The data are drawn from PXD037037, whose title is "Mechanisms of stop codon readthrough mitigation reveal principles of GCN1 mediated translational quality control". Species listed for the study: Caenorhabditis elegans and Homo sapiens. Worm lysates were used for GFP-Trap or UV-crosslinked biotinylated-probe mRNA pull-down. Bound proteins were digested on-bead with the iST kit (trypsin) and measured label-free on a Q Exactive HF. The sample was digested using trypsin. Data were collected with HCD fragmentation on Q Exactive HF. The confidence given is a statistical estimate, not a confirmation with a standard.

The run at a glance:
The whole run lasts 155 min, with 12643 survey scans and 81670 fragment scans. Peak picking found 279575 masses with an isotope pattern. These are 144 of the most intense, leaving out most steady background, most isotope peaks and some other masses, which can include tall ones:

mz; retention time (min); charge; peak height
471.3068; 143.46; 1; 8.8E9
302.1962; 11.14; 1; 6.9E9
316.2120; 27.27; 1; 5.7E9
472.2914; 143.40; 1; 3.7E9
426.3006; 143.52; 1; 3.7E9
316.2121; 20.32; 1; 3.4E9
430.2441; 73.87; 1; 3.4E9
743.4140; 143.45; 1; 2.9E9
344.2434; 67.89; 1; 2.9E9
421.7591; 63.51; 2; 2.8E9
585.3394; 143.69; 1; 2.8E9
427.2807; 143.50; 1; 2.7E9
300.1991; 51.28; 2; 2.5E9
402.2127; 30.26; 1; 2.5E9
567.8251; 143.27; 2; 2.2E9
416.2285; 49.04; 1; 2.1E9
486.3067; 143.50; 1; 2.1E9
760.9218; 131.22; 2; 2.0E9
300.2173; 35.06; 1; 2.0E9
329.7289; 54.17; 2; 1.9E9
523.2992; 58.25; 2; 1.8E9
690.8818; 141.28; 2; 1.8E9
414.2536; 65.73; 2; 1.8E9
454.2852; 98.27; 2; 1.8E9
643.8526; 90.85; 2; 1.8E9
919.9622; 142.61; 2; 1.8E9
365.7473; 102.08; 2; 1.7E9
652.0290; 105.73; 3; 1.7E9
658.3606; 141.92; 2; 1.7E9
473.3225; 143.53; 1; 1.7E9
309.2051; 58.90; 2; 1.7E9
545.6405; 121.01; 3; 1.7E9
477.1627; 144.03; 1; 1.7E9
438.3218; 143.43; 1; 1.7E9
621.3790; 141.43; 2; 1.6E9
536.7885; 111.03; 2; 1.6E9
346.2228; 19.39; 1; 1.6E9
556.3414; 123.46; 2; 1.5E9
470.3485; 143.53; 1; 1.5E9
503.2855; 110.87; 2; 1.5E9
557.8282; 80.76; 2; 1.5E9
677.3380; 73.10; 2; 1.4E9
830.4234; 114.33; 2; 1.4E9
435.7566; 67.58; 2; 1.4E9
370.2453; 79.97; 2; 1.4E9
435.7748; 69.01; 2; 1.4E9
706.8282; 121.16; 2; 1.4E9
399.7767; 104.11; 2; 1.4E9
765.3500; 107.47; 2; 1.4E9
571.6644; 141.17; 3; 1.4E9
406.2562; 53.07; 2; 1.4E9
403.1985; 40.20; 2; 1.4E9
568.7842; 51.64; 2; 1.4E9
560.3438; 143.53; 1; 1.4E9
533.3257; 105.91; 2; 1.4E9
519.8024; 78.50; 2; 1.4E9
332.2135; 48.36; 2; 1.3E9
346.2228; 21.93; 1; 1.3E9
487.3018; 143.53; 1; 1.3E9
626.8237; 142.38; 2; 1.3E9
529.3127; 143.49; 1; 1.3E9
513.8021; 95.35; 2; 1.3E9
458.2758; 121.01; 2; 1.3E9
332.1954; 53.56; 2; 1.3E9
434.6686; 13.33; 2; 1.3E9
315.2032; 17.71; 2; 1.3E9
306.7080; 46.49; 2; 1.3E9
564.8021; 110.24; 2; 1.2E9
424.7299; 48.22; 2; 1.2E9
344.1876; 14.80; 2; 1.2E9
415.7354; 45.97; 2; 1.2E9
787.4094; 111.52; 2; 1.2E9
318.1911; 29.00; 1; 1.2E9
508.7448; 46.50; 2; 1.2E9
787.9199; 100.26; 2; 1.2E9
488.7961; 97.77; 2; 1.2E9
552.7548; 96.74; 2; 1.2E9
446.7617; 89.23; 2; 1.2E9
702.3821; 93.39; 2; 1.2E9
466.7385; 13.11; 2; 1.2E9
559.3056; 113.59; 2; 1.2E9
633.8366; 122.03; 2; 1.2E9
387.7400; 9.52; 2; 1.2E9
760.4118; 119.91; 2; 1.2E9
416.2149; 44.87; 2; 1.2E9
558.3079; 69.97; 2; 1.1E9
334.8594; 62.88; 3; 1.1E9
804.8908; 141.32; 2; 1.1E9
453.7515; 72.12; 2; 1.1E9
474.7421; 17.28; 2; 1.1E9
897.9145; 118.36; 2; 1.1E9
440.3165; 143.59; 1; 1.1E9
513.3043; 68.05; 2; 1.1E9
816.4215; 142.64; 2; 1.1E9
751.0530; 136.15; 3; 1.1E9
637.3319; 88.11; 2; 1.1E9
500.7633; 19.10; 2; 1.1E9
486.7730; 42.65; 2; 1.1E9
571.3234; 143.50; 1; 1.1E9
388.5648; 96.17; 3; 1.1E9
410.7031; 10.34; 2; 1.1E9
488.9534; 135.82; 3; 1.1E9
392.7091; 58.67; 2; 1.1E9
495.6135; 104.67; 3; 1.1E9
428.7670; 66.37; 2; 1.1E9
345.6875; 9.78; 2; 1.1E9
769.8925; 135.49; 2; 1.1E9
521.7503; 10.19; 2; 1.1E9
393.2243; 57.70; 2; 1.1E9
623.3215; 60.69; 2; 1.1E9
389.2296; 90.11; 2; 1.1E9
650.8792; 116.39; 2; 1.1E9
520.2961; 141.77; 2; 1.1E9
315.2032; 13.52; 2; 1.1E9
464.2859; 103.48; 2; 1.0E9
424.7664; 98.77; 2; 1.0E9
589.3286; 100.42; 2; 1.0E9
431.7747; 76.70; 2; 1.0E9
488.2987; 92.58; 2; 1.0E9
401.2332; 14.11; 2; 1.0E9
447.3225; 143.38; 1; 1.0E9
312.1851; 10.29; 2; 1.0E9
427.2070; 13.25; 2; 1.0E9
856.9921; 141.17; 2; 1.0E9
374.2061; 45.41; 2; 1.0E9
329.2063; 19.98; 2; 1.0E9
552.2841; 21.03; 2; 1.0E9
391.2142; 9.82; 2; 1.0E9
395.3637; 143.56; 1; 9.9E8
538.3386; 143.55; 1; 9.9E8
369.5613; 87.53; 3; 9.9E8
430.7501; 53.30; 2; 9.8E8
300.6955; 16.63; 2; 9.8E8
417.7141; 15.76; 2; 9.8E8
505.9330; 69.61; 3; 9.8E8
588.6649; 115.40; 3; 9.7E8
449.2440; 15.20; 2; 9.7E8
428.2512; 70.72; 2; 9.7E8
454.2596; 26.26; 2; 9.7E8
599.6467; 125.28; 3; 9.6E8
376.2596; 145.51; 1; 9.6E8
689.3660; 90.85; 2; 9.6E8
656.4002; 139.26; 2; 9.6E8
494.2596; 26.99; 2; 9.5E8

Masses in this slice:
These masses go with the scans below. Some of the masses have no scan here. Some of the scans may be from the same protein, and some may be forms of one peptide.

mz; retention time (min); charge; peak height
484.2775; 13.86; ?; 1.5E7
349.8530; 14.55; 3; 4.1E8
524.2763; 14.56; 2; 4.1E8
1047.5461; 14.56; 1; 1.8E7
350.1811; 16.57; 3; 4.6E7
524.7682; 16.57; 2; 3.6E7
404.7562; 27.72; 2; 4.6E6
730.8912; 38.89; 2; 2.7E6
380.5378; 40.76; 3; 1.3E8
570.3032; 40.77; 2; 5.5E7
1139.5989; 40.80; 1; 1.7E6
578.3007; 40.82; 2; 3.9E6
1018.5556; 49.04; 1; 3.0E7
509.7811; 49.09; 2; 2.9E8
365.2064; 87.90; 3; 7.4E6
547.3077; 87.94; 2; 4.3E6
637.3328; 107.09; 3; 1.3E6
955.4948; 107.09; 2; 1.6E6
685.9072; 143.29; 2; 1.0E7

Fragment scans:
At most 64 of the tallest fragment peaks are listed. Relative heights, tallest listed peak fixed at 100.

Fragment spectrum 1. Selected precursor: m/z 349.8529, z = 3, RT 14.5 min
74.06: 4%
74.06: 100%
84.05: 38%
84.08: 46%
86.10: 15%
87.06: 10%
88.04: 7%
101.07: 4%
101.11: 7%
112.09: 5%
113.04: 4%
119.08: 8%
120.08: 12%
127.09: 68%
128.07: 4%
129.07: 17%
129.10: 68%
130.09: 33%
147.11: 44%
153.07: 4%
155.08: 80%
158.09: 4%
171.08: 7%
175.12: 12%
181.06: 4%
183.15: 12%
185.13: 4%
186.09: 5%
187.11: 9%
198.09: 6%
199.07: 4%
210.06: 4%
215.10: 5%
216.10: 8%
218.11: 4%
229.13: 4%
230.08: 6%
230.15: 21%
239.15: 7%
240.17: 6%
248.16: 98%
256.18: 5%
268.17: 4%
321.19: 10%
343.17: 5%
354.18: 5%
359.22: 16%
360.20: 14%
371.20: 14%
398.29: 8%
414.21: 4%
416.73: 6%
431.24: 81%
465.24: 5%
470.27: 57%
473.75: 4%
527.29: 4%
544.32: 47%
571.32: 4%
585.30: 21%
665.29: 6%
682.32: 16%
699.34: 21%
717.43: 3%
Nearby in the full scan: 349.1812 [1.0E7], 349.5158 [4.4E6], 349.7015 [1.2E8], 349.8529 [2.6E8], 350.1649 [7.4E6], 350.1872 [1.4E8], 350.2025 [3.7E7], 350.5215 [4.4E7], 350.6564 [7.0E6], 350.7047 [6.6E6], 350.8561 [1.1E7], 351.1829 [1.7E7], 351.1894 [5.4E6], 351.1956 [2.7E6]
Peaks accounted for:
y1: 147.11
y1++: 74.06
y2: 248.16
y6: 717.43
y6++: 359.22
y7++: 416.73
y8++: 473.75
b2: 216.10
y1-H2O: 129.10
y1-NH3: 130.09
y2-H2O: 230.15
y8-NH3++: 465.24
b2-H2O: 198.09
b2-NH3: 199.07
internal DVR: 371.20
internal DVRV: 470.27
imm K-NH3: 84.08
imm N: 87.06
imm D: 88.04
imm K: 101.11
imm R-NH3: 112.09
Rank 1: TNDVRVDTK
How sure: 99%
Close rivals: none close
Source protein: Large ribosomal subunit protein eL31 (rpl-31, Q9U332)

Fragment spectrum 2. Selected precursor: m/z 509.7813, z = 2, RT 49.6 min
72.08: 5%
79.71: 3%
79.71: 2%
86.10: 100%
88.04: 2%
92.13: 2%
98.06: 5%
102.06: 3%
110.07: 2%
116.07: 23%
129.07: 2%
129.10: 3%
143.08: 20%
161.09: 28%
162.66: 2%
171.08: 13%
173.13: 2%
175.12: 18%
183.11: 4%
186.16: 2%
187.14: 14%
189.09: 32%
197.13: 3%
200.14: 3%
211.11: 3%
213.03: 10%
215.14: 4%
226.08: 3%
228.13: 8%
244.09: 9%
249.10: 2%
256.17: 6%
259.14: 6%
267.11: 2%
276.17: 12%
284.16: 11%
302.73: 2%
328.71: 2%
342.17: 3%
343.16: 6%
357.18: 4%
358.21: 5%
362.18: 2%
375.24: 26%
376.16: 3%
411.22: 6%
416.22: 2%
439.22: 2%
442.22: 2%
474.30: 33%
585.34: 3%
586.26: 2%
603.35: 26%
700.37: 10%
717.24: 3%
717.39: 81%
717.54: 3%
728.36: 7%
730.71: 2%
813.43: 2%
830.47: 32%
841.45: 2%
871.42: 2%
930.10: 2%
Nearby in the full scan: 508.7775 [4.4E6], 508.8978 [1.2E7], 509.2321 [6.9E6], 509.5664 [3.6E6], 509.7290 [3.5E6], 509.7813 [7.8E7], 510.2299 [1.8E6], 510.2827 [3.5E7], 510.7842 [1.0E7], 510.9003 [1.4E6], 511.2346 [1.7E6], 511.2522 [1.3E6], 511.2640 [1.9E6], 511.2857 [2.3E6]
Peaks accounted for:
y1: 175.12
y2: 276.17
y3: 375.24
y4: 474.30
y5: 603.35
y6: 717.39
y7: 830.47
b2: 189.09
b4: 416.22
y2-NH3: 259.14
y3-NH3: 358.21
y5-H2O: 585.34
y6-NH3: 700.37
b2-H2O: 171.08
b3-H2O: 284.16
a2: 161.09
internal TI-CO: 187.14
internal TI-H2O: 197.13
internal IN-CO: 200.14
internal TI: 215.14
internal NE-H2O: 226.08
internal IN: 228.13
internal NE: 244.09
internal NEV: 343.16
internal INE: 357.18
imm V: 72.08
imm L/I: 86.10
imm E: 102.06
Rank 1: STINEVVTR
How sure: 99%
Close rivals: none close
Source protein: Large ribosomal subunit protein eL31 (rpl-31, Q9U332)

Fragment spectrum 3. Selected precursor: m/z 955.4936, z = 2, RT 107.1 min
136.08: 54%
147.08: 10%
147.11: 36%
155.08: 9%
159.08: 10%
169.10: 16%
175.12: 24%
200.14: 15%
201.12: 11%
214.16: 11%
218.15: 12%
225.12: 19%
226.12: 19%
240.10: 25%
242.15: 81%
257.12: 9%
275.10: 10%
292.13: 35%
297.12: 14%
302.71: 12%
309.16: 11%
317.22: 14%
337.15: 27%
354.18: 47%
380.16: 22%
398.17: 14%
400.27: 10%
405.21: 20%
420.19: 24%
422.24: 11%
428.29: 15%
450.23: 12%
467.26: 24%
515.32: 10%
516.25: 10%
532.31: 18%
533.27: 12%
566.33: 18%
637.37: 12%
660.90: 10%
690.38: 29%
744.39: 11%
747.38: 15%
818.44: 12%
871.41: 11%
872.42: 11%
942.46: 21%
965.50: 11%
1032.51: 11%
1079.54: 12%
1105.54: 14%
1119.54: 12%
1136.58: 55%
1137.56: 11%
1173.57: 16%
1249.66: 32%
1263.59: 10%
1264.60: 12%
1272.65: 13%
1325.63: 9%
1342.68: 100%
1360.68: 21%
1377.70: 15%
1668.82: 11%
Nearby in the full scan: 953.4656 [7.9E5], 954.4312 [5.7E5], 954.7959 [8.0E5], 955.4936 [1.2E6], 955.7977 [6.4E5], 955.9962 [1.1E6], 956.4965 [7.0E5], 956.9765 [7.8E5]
Peaks accounted for:
y1: 147.11
y2: 218.15
y5: 532.31
y7: 690.38
y8: 818.44
y9: 965.50
y10: 1079.54
y11: 1136.58
y12: 1249.66
y13: 1377.70
y15: 1668.82
b2: 242.15
b3: 405.21
b4: 533.27
y2-H2O: 200.14
y2-NH3: 201.12
y11-NH3: 1119.54
y14-H2O++: 744.39
b2-NH3: 225.12
b4-NH3: 516.25
b12-H2O: 1360.68
a2: 214.16
internal GT: 159.08
internal QQ: 257.12
internal QY: 292.13
internal QYQ: 420.19
imm Y: 136.08
Rank 1: LQYQQLGNFQGTSNLAK
How sure: 99%
Close rivals: none close
Source protein: Serine carboxypeptidase ctsa-3.1 (ctsa-3.1, P52716)

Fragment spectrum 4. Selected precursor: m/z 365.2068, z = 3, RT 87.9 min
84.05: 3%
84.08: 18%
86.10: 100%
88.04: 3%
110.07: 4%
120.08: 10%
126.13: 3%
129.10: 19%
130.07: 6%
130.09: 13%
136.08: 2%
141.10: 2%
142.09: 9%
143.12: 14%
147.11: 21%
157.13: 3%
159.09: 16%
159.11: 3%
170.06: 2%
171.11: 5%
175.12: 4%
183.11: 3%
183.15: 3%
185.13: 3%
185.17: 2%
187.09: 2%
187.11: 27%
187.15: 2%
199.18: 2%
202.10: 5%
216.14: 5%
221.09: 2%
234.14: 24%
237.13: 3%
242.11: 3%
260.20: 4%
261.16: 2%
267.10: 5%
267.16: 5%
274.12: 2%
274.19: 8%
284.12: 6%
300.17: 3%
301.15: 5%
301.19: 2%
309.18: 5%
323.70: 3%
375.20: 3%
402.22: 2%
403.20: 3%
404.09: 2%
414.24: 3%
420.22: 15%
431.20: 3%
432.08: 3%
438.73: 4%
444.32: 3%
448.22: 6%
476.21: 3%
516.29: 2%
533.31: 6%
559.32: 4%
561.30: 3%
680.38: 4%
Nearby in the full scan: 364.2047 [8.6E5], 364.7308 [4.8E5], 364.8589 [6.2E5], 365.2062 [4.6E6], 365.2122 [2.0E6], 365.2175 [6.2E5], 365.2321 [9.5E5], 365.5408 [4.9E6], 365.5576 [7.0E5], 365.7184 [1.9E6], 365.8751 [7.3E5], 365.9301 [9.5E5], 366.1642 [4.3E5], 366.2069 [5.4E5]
Peaks accounted for:
y1: 147.11
y2: 234.14
y3: 420.22
y4: 533.31
y4++: 267.16
y5: 680.38
b3: 414.24
b4: 561.30
y1-H2O: 129.10
y1-NH3: 130.09
y2-H2O: 216.14
y3-H2O: 402.22
y3-NH3: 403.20
y3-NH3++: 202.10
internal FI: 261.16
internal WS: 274.12
internal IW: 300.17
internal NK(cm): 301.15
internal NK(cm)F: 448.22
imm K-NH3: 84.08
imm L/I: 86.10
imm F: 120.08
imm W: 159.09
Rank 1: LNK(cm)FIWSK
How sure: 70%
Close rivals: none close
Source protein: Large ribosomal subunit protein eL31 (rpl-31, Q9U332), if the peptide is right

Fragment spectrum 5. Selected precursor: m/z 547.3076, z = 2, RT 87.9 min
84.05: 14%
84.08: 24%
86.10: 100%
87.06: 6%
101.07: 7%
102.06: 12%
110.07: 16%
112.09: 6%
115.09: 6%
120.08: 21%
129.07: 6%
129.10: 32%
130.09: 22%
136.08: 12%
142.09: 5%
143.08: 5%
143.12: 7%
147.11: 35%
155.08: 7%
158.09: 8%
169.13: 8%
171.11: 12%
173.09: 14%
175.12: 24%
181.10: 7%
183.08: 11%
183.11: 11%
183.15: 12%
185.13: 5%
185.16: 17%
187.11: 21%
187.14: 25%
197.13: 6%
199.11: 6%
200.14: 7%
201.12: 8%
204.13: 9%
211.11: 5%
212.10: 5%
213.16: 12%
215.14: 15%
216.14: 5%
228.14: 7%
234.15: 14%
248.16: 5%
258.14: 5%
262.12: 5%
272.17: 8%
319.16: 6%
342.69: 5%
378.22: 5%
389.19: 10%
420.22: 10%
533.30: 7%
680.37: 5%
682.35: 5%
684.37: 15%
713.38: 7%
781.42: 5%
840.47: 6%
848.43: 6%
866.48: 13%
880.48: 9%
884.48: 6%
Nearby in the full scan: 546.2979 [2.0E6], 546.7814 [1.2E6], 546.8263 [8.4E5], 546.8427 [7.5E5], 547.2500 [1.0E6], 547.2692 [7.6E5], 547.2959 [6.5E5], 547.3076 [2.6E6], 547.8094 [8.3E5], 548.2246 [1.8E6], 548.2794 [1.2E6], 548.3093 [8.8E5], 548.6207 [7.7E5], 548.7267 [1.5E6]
Peaks accounted for:
y1: 147.11
y2: 234.15
y3: 420.22
y4: 533.30
y5: 680.37
y6: 866.48
b2: 228.14
y1-H2O: 129.10
y1-NH3: 130.09
y2-H2O: 216.14
b2-NH3: 211.11
a2: 200.14
imm K-NH3: 84.08
imm L/I: 86.10
imm N: 87.06
imm F: 120.08
Rank 1: LNK(cm)FIWSK
How sure: 75%
Close rivals: none close
Source protein: Large ribosomal subunit protein eL31 (rpl-31, Q9U332), if the peptide is right

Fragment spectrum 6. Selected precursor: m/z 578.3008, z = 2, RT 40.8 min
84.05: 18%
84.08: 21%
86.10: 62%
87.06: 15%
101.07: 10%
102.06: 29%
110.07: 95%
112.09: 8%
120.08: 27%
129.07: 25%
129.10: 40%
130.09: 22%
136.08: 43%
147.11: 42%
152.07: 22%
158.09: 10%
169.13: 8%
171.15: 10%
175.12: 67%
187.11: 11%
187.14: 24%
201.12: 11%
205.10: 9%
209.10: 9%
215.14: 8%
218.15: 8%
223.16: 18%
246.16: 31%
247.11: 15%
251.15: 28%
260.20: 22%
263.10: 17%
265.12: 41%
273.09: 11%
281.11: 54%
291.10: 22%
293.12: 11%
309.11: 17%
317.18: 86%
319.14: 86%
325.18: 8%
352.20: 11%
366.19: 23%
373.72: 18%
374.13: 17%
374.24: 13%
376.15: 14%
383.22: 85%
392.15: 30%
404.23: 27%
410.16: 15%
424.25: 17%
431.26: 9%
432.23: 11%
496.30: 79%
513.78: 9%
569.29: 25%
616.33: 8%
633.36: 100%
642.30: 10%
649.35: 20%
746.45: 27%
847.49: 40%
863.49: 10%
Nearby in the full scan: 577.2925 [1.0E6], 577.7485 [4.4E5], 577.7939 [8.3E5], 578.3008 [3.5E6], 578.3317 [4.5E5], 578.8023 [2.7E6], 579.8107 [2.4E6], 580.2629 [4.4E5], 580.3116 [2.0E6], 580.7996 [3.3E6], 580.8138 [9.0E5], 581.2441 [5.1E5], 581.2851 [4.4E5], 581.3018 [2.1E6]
Peaks accounted for: none
Rank 1: unknown

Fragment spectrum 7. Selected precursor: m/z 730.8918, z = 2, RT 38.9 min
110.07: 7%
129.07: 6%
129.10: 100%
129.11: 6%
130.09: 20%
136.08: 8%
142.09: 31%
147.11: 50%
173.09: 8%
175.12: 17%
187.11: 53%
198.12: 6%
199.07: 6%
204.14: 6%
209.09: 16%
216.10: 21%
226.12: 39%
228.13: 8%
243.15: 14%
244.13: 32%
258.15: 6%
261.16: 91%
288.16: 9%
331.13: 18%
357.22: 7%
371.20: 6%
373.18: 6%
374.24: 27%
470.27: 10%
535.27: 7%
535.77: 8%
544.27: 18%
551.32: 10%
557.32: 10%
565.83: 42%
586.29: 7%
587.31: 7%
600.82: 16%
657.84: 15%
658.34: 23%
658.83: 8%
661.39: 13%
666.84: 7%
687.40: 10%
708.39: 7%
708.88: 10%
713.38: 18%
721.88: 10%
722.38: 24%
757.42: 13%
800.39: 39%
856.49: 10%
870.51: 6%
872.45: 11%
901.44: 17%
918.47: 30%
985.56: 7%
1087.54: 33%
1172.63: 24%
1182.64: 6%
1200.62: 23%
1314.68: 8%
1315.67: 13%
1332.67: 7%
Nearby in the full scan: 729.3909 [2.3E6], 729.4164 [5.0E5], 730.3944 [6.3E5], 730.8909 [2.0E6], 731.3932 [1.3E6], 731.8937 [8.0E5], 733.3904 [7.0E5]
Against scan 1, this peptide measures about 413.23 Da heavier. Recurring here: that scan's b2 and y1. Moved by the same mass, divided by the ion's charge: that scan's y2 to 661.39 (y5 here), y6++ to 565.83 (y9++ here).
Peaks accounted for:
y1: 147.11
y2: 261.16
y3: 374.24
y5: 661.39
y9++: 565.83
b2: 216.10
b3: 331.13
b5: 586.29
b7: 800.39
b8: 901.44
b9: 1087.54
b9++: 544.27
b10: 1200.62
b10++: 600.82
b11: 1314.68
b11++: 657.84
y1-H2O: 129.10
y1-NH3: 130.09
y2-H2O: 243.15
y2-NH3: 244.13
y3-NH3: 357.22
y9-NH3++: 557.32
b2-NH3: 199.07
b9-H2O++: 535.27
b9-NH3++: 535.77
a10: 1172.63
precursor-NH3++: 722.38
internal LN: 228.13
internal TK(cm): 288.16
internal DVRV: 470.27
imm R: 129.11
b11++ 13C: 658.34
Rank 1: TNDVRVDTK(cm)LNK
How sure: 75%
Close rivals: none close
Source protein: Large ribosomal subunit protein eL31 (rpl-31, Q9U332), if the peptide is right

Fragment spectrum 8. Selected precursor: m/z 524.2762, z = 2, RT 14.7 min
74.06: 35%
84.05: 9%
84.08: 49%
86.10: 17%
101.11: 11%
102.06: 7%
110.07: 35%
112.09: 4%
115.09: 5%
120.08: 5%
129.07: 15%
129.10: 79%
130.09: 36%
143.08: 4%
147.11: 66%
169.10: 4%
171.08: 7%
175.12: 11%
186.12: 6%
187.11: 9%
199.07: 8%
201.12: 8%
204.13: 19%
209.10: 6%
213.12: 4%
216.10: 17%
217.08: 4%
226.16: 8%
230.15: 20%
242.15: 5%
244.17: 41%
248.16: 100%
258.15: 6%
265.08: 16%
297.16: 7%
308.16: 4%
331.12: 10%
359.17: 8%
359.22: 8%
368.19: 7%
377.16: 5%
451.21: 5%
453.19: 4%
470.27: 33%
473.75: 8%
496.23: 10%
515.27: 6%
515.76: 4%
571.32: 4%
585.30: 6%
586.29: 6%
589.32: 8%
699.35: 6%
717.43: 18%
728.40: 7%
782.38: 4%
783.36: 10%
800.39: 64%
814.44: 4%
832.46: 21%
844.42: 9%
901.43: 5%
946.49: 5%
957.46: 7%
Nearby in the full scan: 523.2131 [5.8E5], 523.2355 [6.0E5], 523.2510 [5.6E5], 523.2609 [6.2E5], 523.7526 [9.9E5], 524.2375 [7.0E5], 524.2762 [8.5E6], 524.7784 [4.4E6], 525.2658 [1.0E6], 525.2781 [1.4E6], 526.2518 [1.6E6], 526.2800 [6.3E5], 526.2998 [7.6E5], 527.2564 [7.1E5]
The same neutral mass as scan 1, in a different charge state and at about the same time. Recurring here: that scan's b2, y1, y2, y6, y6++ and y8++.
Peaks accounted for:
y1: 147.11
y2: 248.16
y6: 717.43
y6++: 359.22
y7: 832.46
y8: 946.49
y8++: 473.75
b2: 216.10
b3: 331.12
b5: 586.29
b7: 800.39
b8: 901.43
y1-H2O: 129.10
y1-NH3: 130.09
y2-H2O: 230.15
y7-H2O: 814.44
b2-NH3: 199.07
b7-H2O: 782.38
b7-NH3: 783.36
a1: 74.06
precursor-H2O++: 515.27
precursor-NH3++: 515.76
internal DT: 217.08
internal DVRV: 470.27
imm K-NH3: 84.08
imm K: 101.11
imm R-NH3: 112.09
Rank 1: TNDVRVDTK
How sure: 99%
Close rivals: none close
Source protein: Large ribosomal subunit protein eL31 (rpl-31, Q9U332)

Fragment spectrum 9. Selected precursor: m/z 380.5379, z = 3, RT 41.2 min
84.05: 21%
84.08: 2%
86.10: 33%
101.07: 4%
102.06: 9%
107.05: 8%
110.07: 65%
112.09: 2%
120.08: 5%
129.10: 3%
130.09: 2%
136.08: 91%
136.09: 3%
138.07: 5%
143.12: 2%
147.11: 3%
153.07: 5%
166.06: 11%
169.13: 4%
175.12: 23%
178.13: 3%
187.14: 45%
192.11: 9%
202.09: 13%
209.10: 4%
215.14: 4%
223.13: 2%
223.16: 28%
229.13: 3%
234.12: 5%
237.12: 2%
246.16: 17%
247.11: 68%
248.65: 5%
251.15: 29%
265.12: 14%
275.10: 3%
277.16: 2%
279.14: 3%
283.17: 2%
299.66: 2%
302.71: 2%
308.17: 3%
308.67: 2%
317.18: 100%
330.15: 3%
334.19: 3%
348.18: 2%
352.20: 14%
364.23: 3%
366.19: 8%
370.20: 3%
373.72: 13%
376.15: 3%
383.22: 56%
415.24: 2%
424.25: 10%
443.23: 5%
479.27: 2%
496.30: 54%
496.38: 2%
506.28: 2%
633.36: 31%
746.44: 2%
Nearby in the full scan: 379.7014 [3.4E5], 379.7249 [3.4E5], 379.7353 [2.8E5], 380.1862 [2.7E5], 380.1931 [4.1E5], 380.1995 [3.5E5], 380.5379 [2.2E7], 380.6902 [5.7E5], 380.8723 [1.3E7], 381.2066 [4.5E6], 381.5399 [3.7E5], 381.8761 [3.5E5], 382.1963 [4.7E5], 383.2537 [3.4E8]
Peaks accounted for:
y1: 175.12
y2: 246.16
y3: 383.22
y3++: 192.11
y4: 496.30
y4++: 248.65
y5: 633.36
y5++: 317.18
y6: 746.44
y6++: 373.72
y7++: 424.25
y7+++: 283.17
y2-NH3: 229.13
y3-NH3: 366.19
y4-NH3: 479.27
y5-NH3++: 308.67
y7-H2O++: 415.24
b2-H2O: 275.10
b3-H2O: 376.15
a1: 102.06
a2: 265.12
internal TI-CO: 187.14
internal HA: 209.10
internal TI: 215.14
internal IH-CO: 223.16
internal IH: 251.15
internal TIH-H2O: 334.19
internal TIH: 352.20
internal IHI: 364.23
imm E-H2O: 84.05
imm L/I: 86.10
imm H: 110.07
imm R-NH3: 112.09
imm Y: 136.08
Rank 1: EYTIHIHAR
How sure: 99%
Close rivals: none close
Source protein: Large ribosomal subunit protein eL31 (rpl-31, Q9U332)

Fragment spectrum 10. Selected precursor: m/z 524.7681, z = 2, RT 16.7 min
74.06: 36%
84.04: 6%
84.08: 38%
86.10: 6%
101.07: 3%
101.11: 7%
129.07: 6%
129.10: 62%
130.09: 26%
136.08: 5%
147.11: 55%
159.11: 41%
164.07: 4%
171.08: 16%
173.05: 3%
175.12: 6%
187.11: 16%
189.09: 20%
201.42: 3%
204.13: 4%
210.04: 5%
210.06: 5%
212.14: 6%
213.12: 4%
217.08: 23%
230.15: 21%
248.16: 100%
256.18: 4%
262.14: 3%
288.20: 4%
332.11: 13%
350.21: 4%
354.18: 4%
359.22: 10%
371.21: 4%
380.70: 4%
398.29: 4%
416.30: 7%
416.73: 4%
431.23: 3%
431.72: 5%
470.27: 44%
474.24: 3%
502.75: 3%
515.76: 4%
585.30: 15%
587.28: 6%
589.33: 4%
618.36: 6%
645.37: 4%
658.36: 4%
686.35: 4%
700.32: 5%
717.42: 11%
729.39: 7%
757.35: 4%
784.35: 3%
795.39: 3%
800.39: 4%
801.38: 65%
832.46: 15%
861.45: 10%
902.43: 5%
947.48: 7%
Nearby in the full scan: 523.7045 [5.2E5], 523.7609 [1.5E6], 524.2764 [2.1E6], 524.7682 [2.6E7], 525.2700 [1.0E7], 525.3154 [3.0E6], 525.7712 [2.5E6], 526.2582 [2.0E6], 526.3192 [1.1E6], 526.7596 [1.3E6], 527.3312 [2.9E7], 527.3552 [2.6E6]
Relative to scan 8, the neutral mass is about 0.98 Da heavier. Recurring here: that scan's y1, y2, y6, y6++ and y7. Moved by the same mass: scan 8's b2 to 217.08, b3 to 332.11, b5 to 587.28, b7 to 801.38, b8 to 902.43.
Peaks accounted for:
y1: 147.11
y2: 248.16
y5: 618.36
y6: 717.42
y6++: 359.22
y7: 832.46
y7++: 416.73
y8: 947.48
y8++: 474.24
b2: 217.08
b3: 332.11
b5: 587.28
b6: 686.35
b7: 801.38
b8: 902.43
y1-H2O: 129.10
y1-NH3: 130.09
y2-H2O: 230.15
y6-H2O++: 350.21
b7-NH3: 784.35
a1: 74.06
a2: 189.09
precursor-H2O++: 515.76
internal VR: 256.18
internal DVR: 371.21
internal DVRV: 470.27
imm K-NH3: 84.08
imm K: 101.11
Rank 1: TN(deam)DVRVDTK
How sure: 99%
Close rivals: none close
Source protein: Large ribosomal subunit protein eL31 (rpl-31, Q9U332)

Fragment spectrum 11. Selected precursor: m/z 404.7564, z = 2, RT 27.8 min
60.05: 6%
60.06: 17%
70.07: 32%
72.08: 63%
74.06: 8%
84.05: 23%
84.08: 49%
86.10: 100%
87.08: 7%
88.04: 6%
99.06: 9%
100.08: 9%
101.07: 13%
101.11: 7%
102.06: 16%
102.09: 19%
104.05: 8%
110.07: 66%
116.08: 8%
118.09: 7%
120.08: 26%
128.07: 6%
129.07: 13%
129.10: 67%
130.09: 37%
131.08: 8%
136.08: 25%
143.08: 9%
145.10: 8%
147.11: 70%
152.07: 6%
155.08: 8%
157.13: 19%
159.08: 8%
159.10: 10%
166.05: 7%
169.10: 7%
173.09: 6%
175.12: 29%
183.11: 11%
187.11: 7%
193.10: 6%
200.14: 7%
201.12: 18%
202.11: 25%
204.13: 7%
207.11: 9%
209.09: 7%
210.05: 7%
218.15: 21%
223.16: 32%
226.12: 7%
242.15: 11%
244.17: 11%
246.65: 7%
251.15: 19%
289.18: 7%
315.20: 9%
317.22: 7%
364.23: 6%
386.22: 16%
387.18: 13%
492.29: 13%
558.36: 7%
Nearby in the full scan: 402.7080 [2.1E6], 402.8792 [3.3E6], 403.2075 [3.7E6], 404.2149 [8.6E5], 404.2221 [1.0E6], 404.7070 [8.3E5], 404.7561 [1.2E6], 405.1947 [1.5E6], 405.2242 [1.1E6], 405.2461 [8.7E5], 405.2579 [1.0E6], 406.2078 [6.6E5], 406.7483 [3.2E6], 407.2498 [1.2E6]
Peaks accounted for:
y1: 147.11
y2: 218.15
y3: 317.22
y5: 558.36
b2: 251.15
b3: 364.23
b4: 492.29
b4++: 246.65
y1-H2O: 129.10
y1-NH3: 130.09
y2-H2O: 200.14
y2-NH3: 201.12
a2: 223.16
internal LQ: 242.15
imm V: 72.08
imm Q-NH3: 84.05
imm K-NH3: 84.08
imm L/I: 86.10
imm Q: 101.07
imm K: 101.11
imm H: 110.07
Rank 1: HILQVAK
How sure: 95%
Close rivals: none close
Source protein: Serine carboxypeptidase ctsa-3.1 (ctsa-3.1, P52716)

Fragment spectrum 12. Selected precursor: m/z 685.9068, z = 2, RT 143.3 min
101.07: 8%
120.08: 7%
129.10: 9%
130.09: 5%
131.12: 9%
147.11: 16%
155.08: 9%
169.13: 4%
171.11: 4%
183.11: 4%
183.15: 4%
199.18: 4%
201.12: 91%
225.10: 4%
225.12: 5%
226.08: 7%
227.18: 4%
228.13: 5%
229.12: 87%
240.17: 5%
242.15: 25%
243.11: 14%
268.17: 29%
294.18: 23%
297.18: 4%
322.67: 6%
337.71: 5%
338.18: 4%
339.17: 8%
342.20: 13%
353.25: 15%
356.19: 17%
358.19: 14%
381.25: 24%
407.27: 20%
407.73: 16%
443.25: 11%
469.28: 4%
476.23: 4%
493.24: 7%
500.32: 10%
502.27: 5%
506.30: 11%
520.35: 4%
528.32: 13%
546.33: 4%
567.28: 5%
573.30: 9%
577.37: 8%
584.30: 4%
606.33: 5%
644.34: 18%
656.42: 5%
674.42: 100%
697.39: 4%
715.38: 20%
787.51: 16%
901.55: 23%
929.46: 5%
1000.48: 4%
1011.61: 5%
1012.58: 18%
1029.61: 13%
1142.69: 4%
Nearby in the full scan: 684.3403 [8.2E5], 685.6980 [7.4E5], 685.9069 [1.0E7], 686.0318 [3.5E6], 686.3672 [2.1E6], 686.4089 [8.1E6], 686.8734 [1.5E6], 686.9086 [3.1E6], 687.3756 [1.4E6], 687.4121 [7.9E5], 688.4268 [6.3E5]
Peaks accounted for:
y1: 147.11
y2: 294.18
y3: 407.27
y4: 520.35
y5: 577.37
y6: 674.42
y6++: 337.71
y7: 787.51
y8: 901.55
y9: 1029.61
y10: 1142.69
b2: 229.12
b3: 342.20
b5: 584.30
b6: 697.39
y1-H2O: 129.10
y1-NH3: 130.09
y9-NH3: 1012.58
b5-NH3: 567.28
a2: 201.12
internal PG: 155.08
internal GL: 171.11
internal LI-CO: 199.18
internal LI: 227.18
internal NL: 228.13
internal IQ: 242.15
internal QN: 243.11
internal LPG: 268.17
internal IQN: 356.19
internal LPGL: 381.25
internal LIQN: 469.28
internal PGLLF: 528.32
imm Q: 101.07
imm F: 120.08
Rank 1: DLIQNLPGLLFK
How sure: 99%
Close rivals: none close
Source protein: Serine carboxypeptidase ctsa-3.1 (ctsa-3.1, P52716)

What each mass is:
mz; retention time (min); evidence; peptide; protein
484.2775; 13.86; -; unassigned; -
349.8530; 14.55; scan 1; TNDVRVDTK; rpl-31
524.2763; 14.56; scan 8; TNDVRVDTK; rpl-31
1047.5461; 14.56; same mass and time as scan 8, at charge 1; TNDVRVDTK; rpl-31
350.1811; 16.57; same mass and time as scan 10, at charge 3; TN(deam)DVRVDTK; rpl-31
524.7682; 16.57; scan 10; TN(deam)DVRVDTK; rpl-31
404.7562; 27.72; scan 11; HILQVAK; ctsa-3.1
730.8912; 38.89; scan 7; TNDVRVDTK(cm)LNK (uncertain); rpl-31, if the peptide is right
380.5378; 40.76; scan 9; EYTIHIHAR; rpl-31
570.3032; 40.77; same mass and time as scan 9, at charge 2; EYTIHIHAR; rpl-31
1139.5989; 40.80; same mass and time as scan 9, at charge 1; EYTIHIHAR; rpl-31
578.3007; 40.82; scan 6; unassigned; -
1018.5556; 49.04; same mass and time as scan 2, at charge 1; STINEVVTR; rpl-31
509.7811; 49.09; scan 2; STINEVVTR; rpl-31
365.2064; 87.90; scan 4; LNK(cm)FIWSK (uncertain); rpl-31, if the peptide is right
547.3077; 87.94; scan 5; LNK(cm)FIWSK (uncertain); rpl-31, if the peptide is right
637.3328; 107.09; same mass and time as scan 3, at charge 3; LQYQQLGNFQGTSNLAK; ctsa-3.1
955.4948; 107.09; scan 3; LQYQQLGNFQGTSNLAK; ctsa-3.1
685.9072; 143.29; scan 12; DLIQNLPGLLFK; ctsa-3.1

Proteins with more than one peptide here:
- Scans 1, 2, 8, 9 and 10: 3 peptides of Large ribosomal subunit protein eL31 (rpl-31, Q9U332). These scans cover residues 11-28 and 55-63 of its 122 residues. Scans 4, 5 and 7 may belong here too.
- Scans 3, 11 and 12: 3 peptides of Serine carboxypeptidase ctsa-3.1 (ctsa-3.1, P52716). These scans cover residues 22-33, 331-347 and 452-458 of its 574 residues.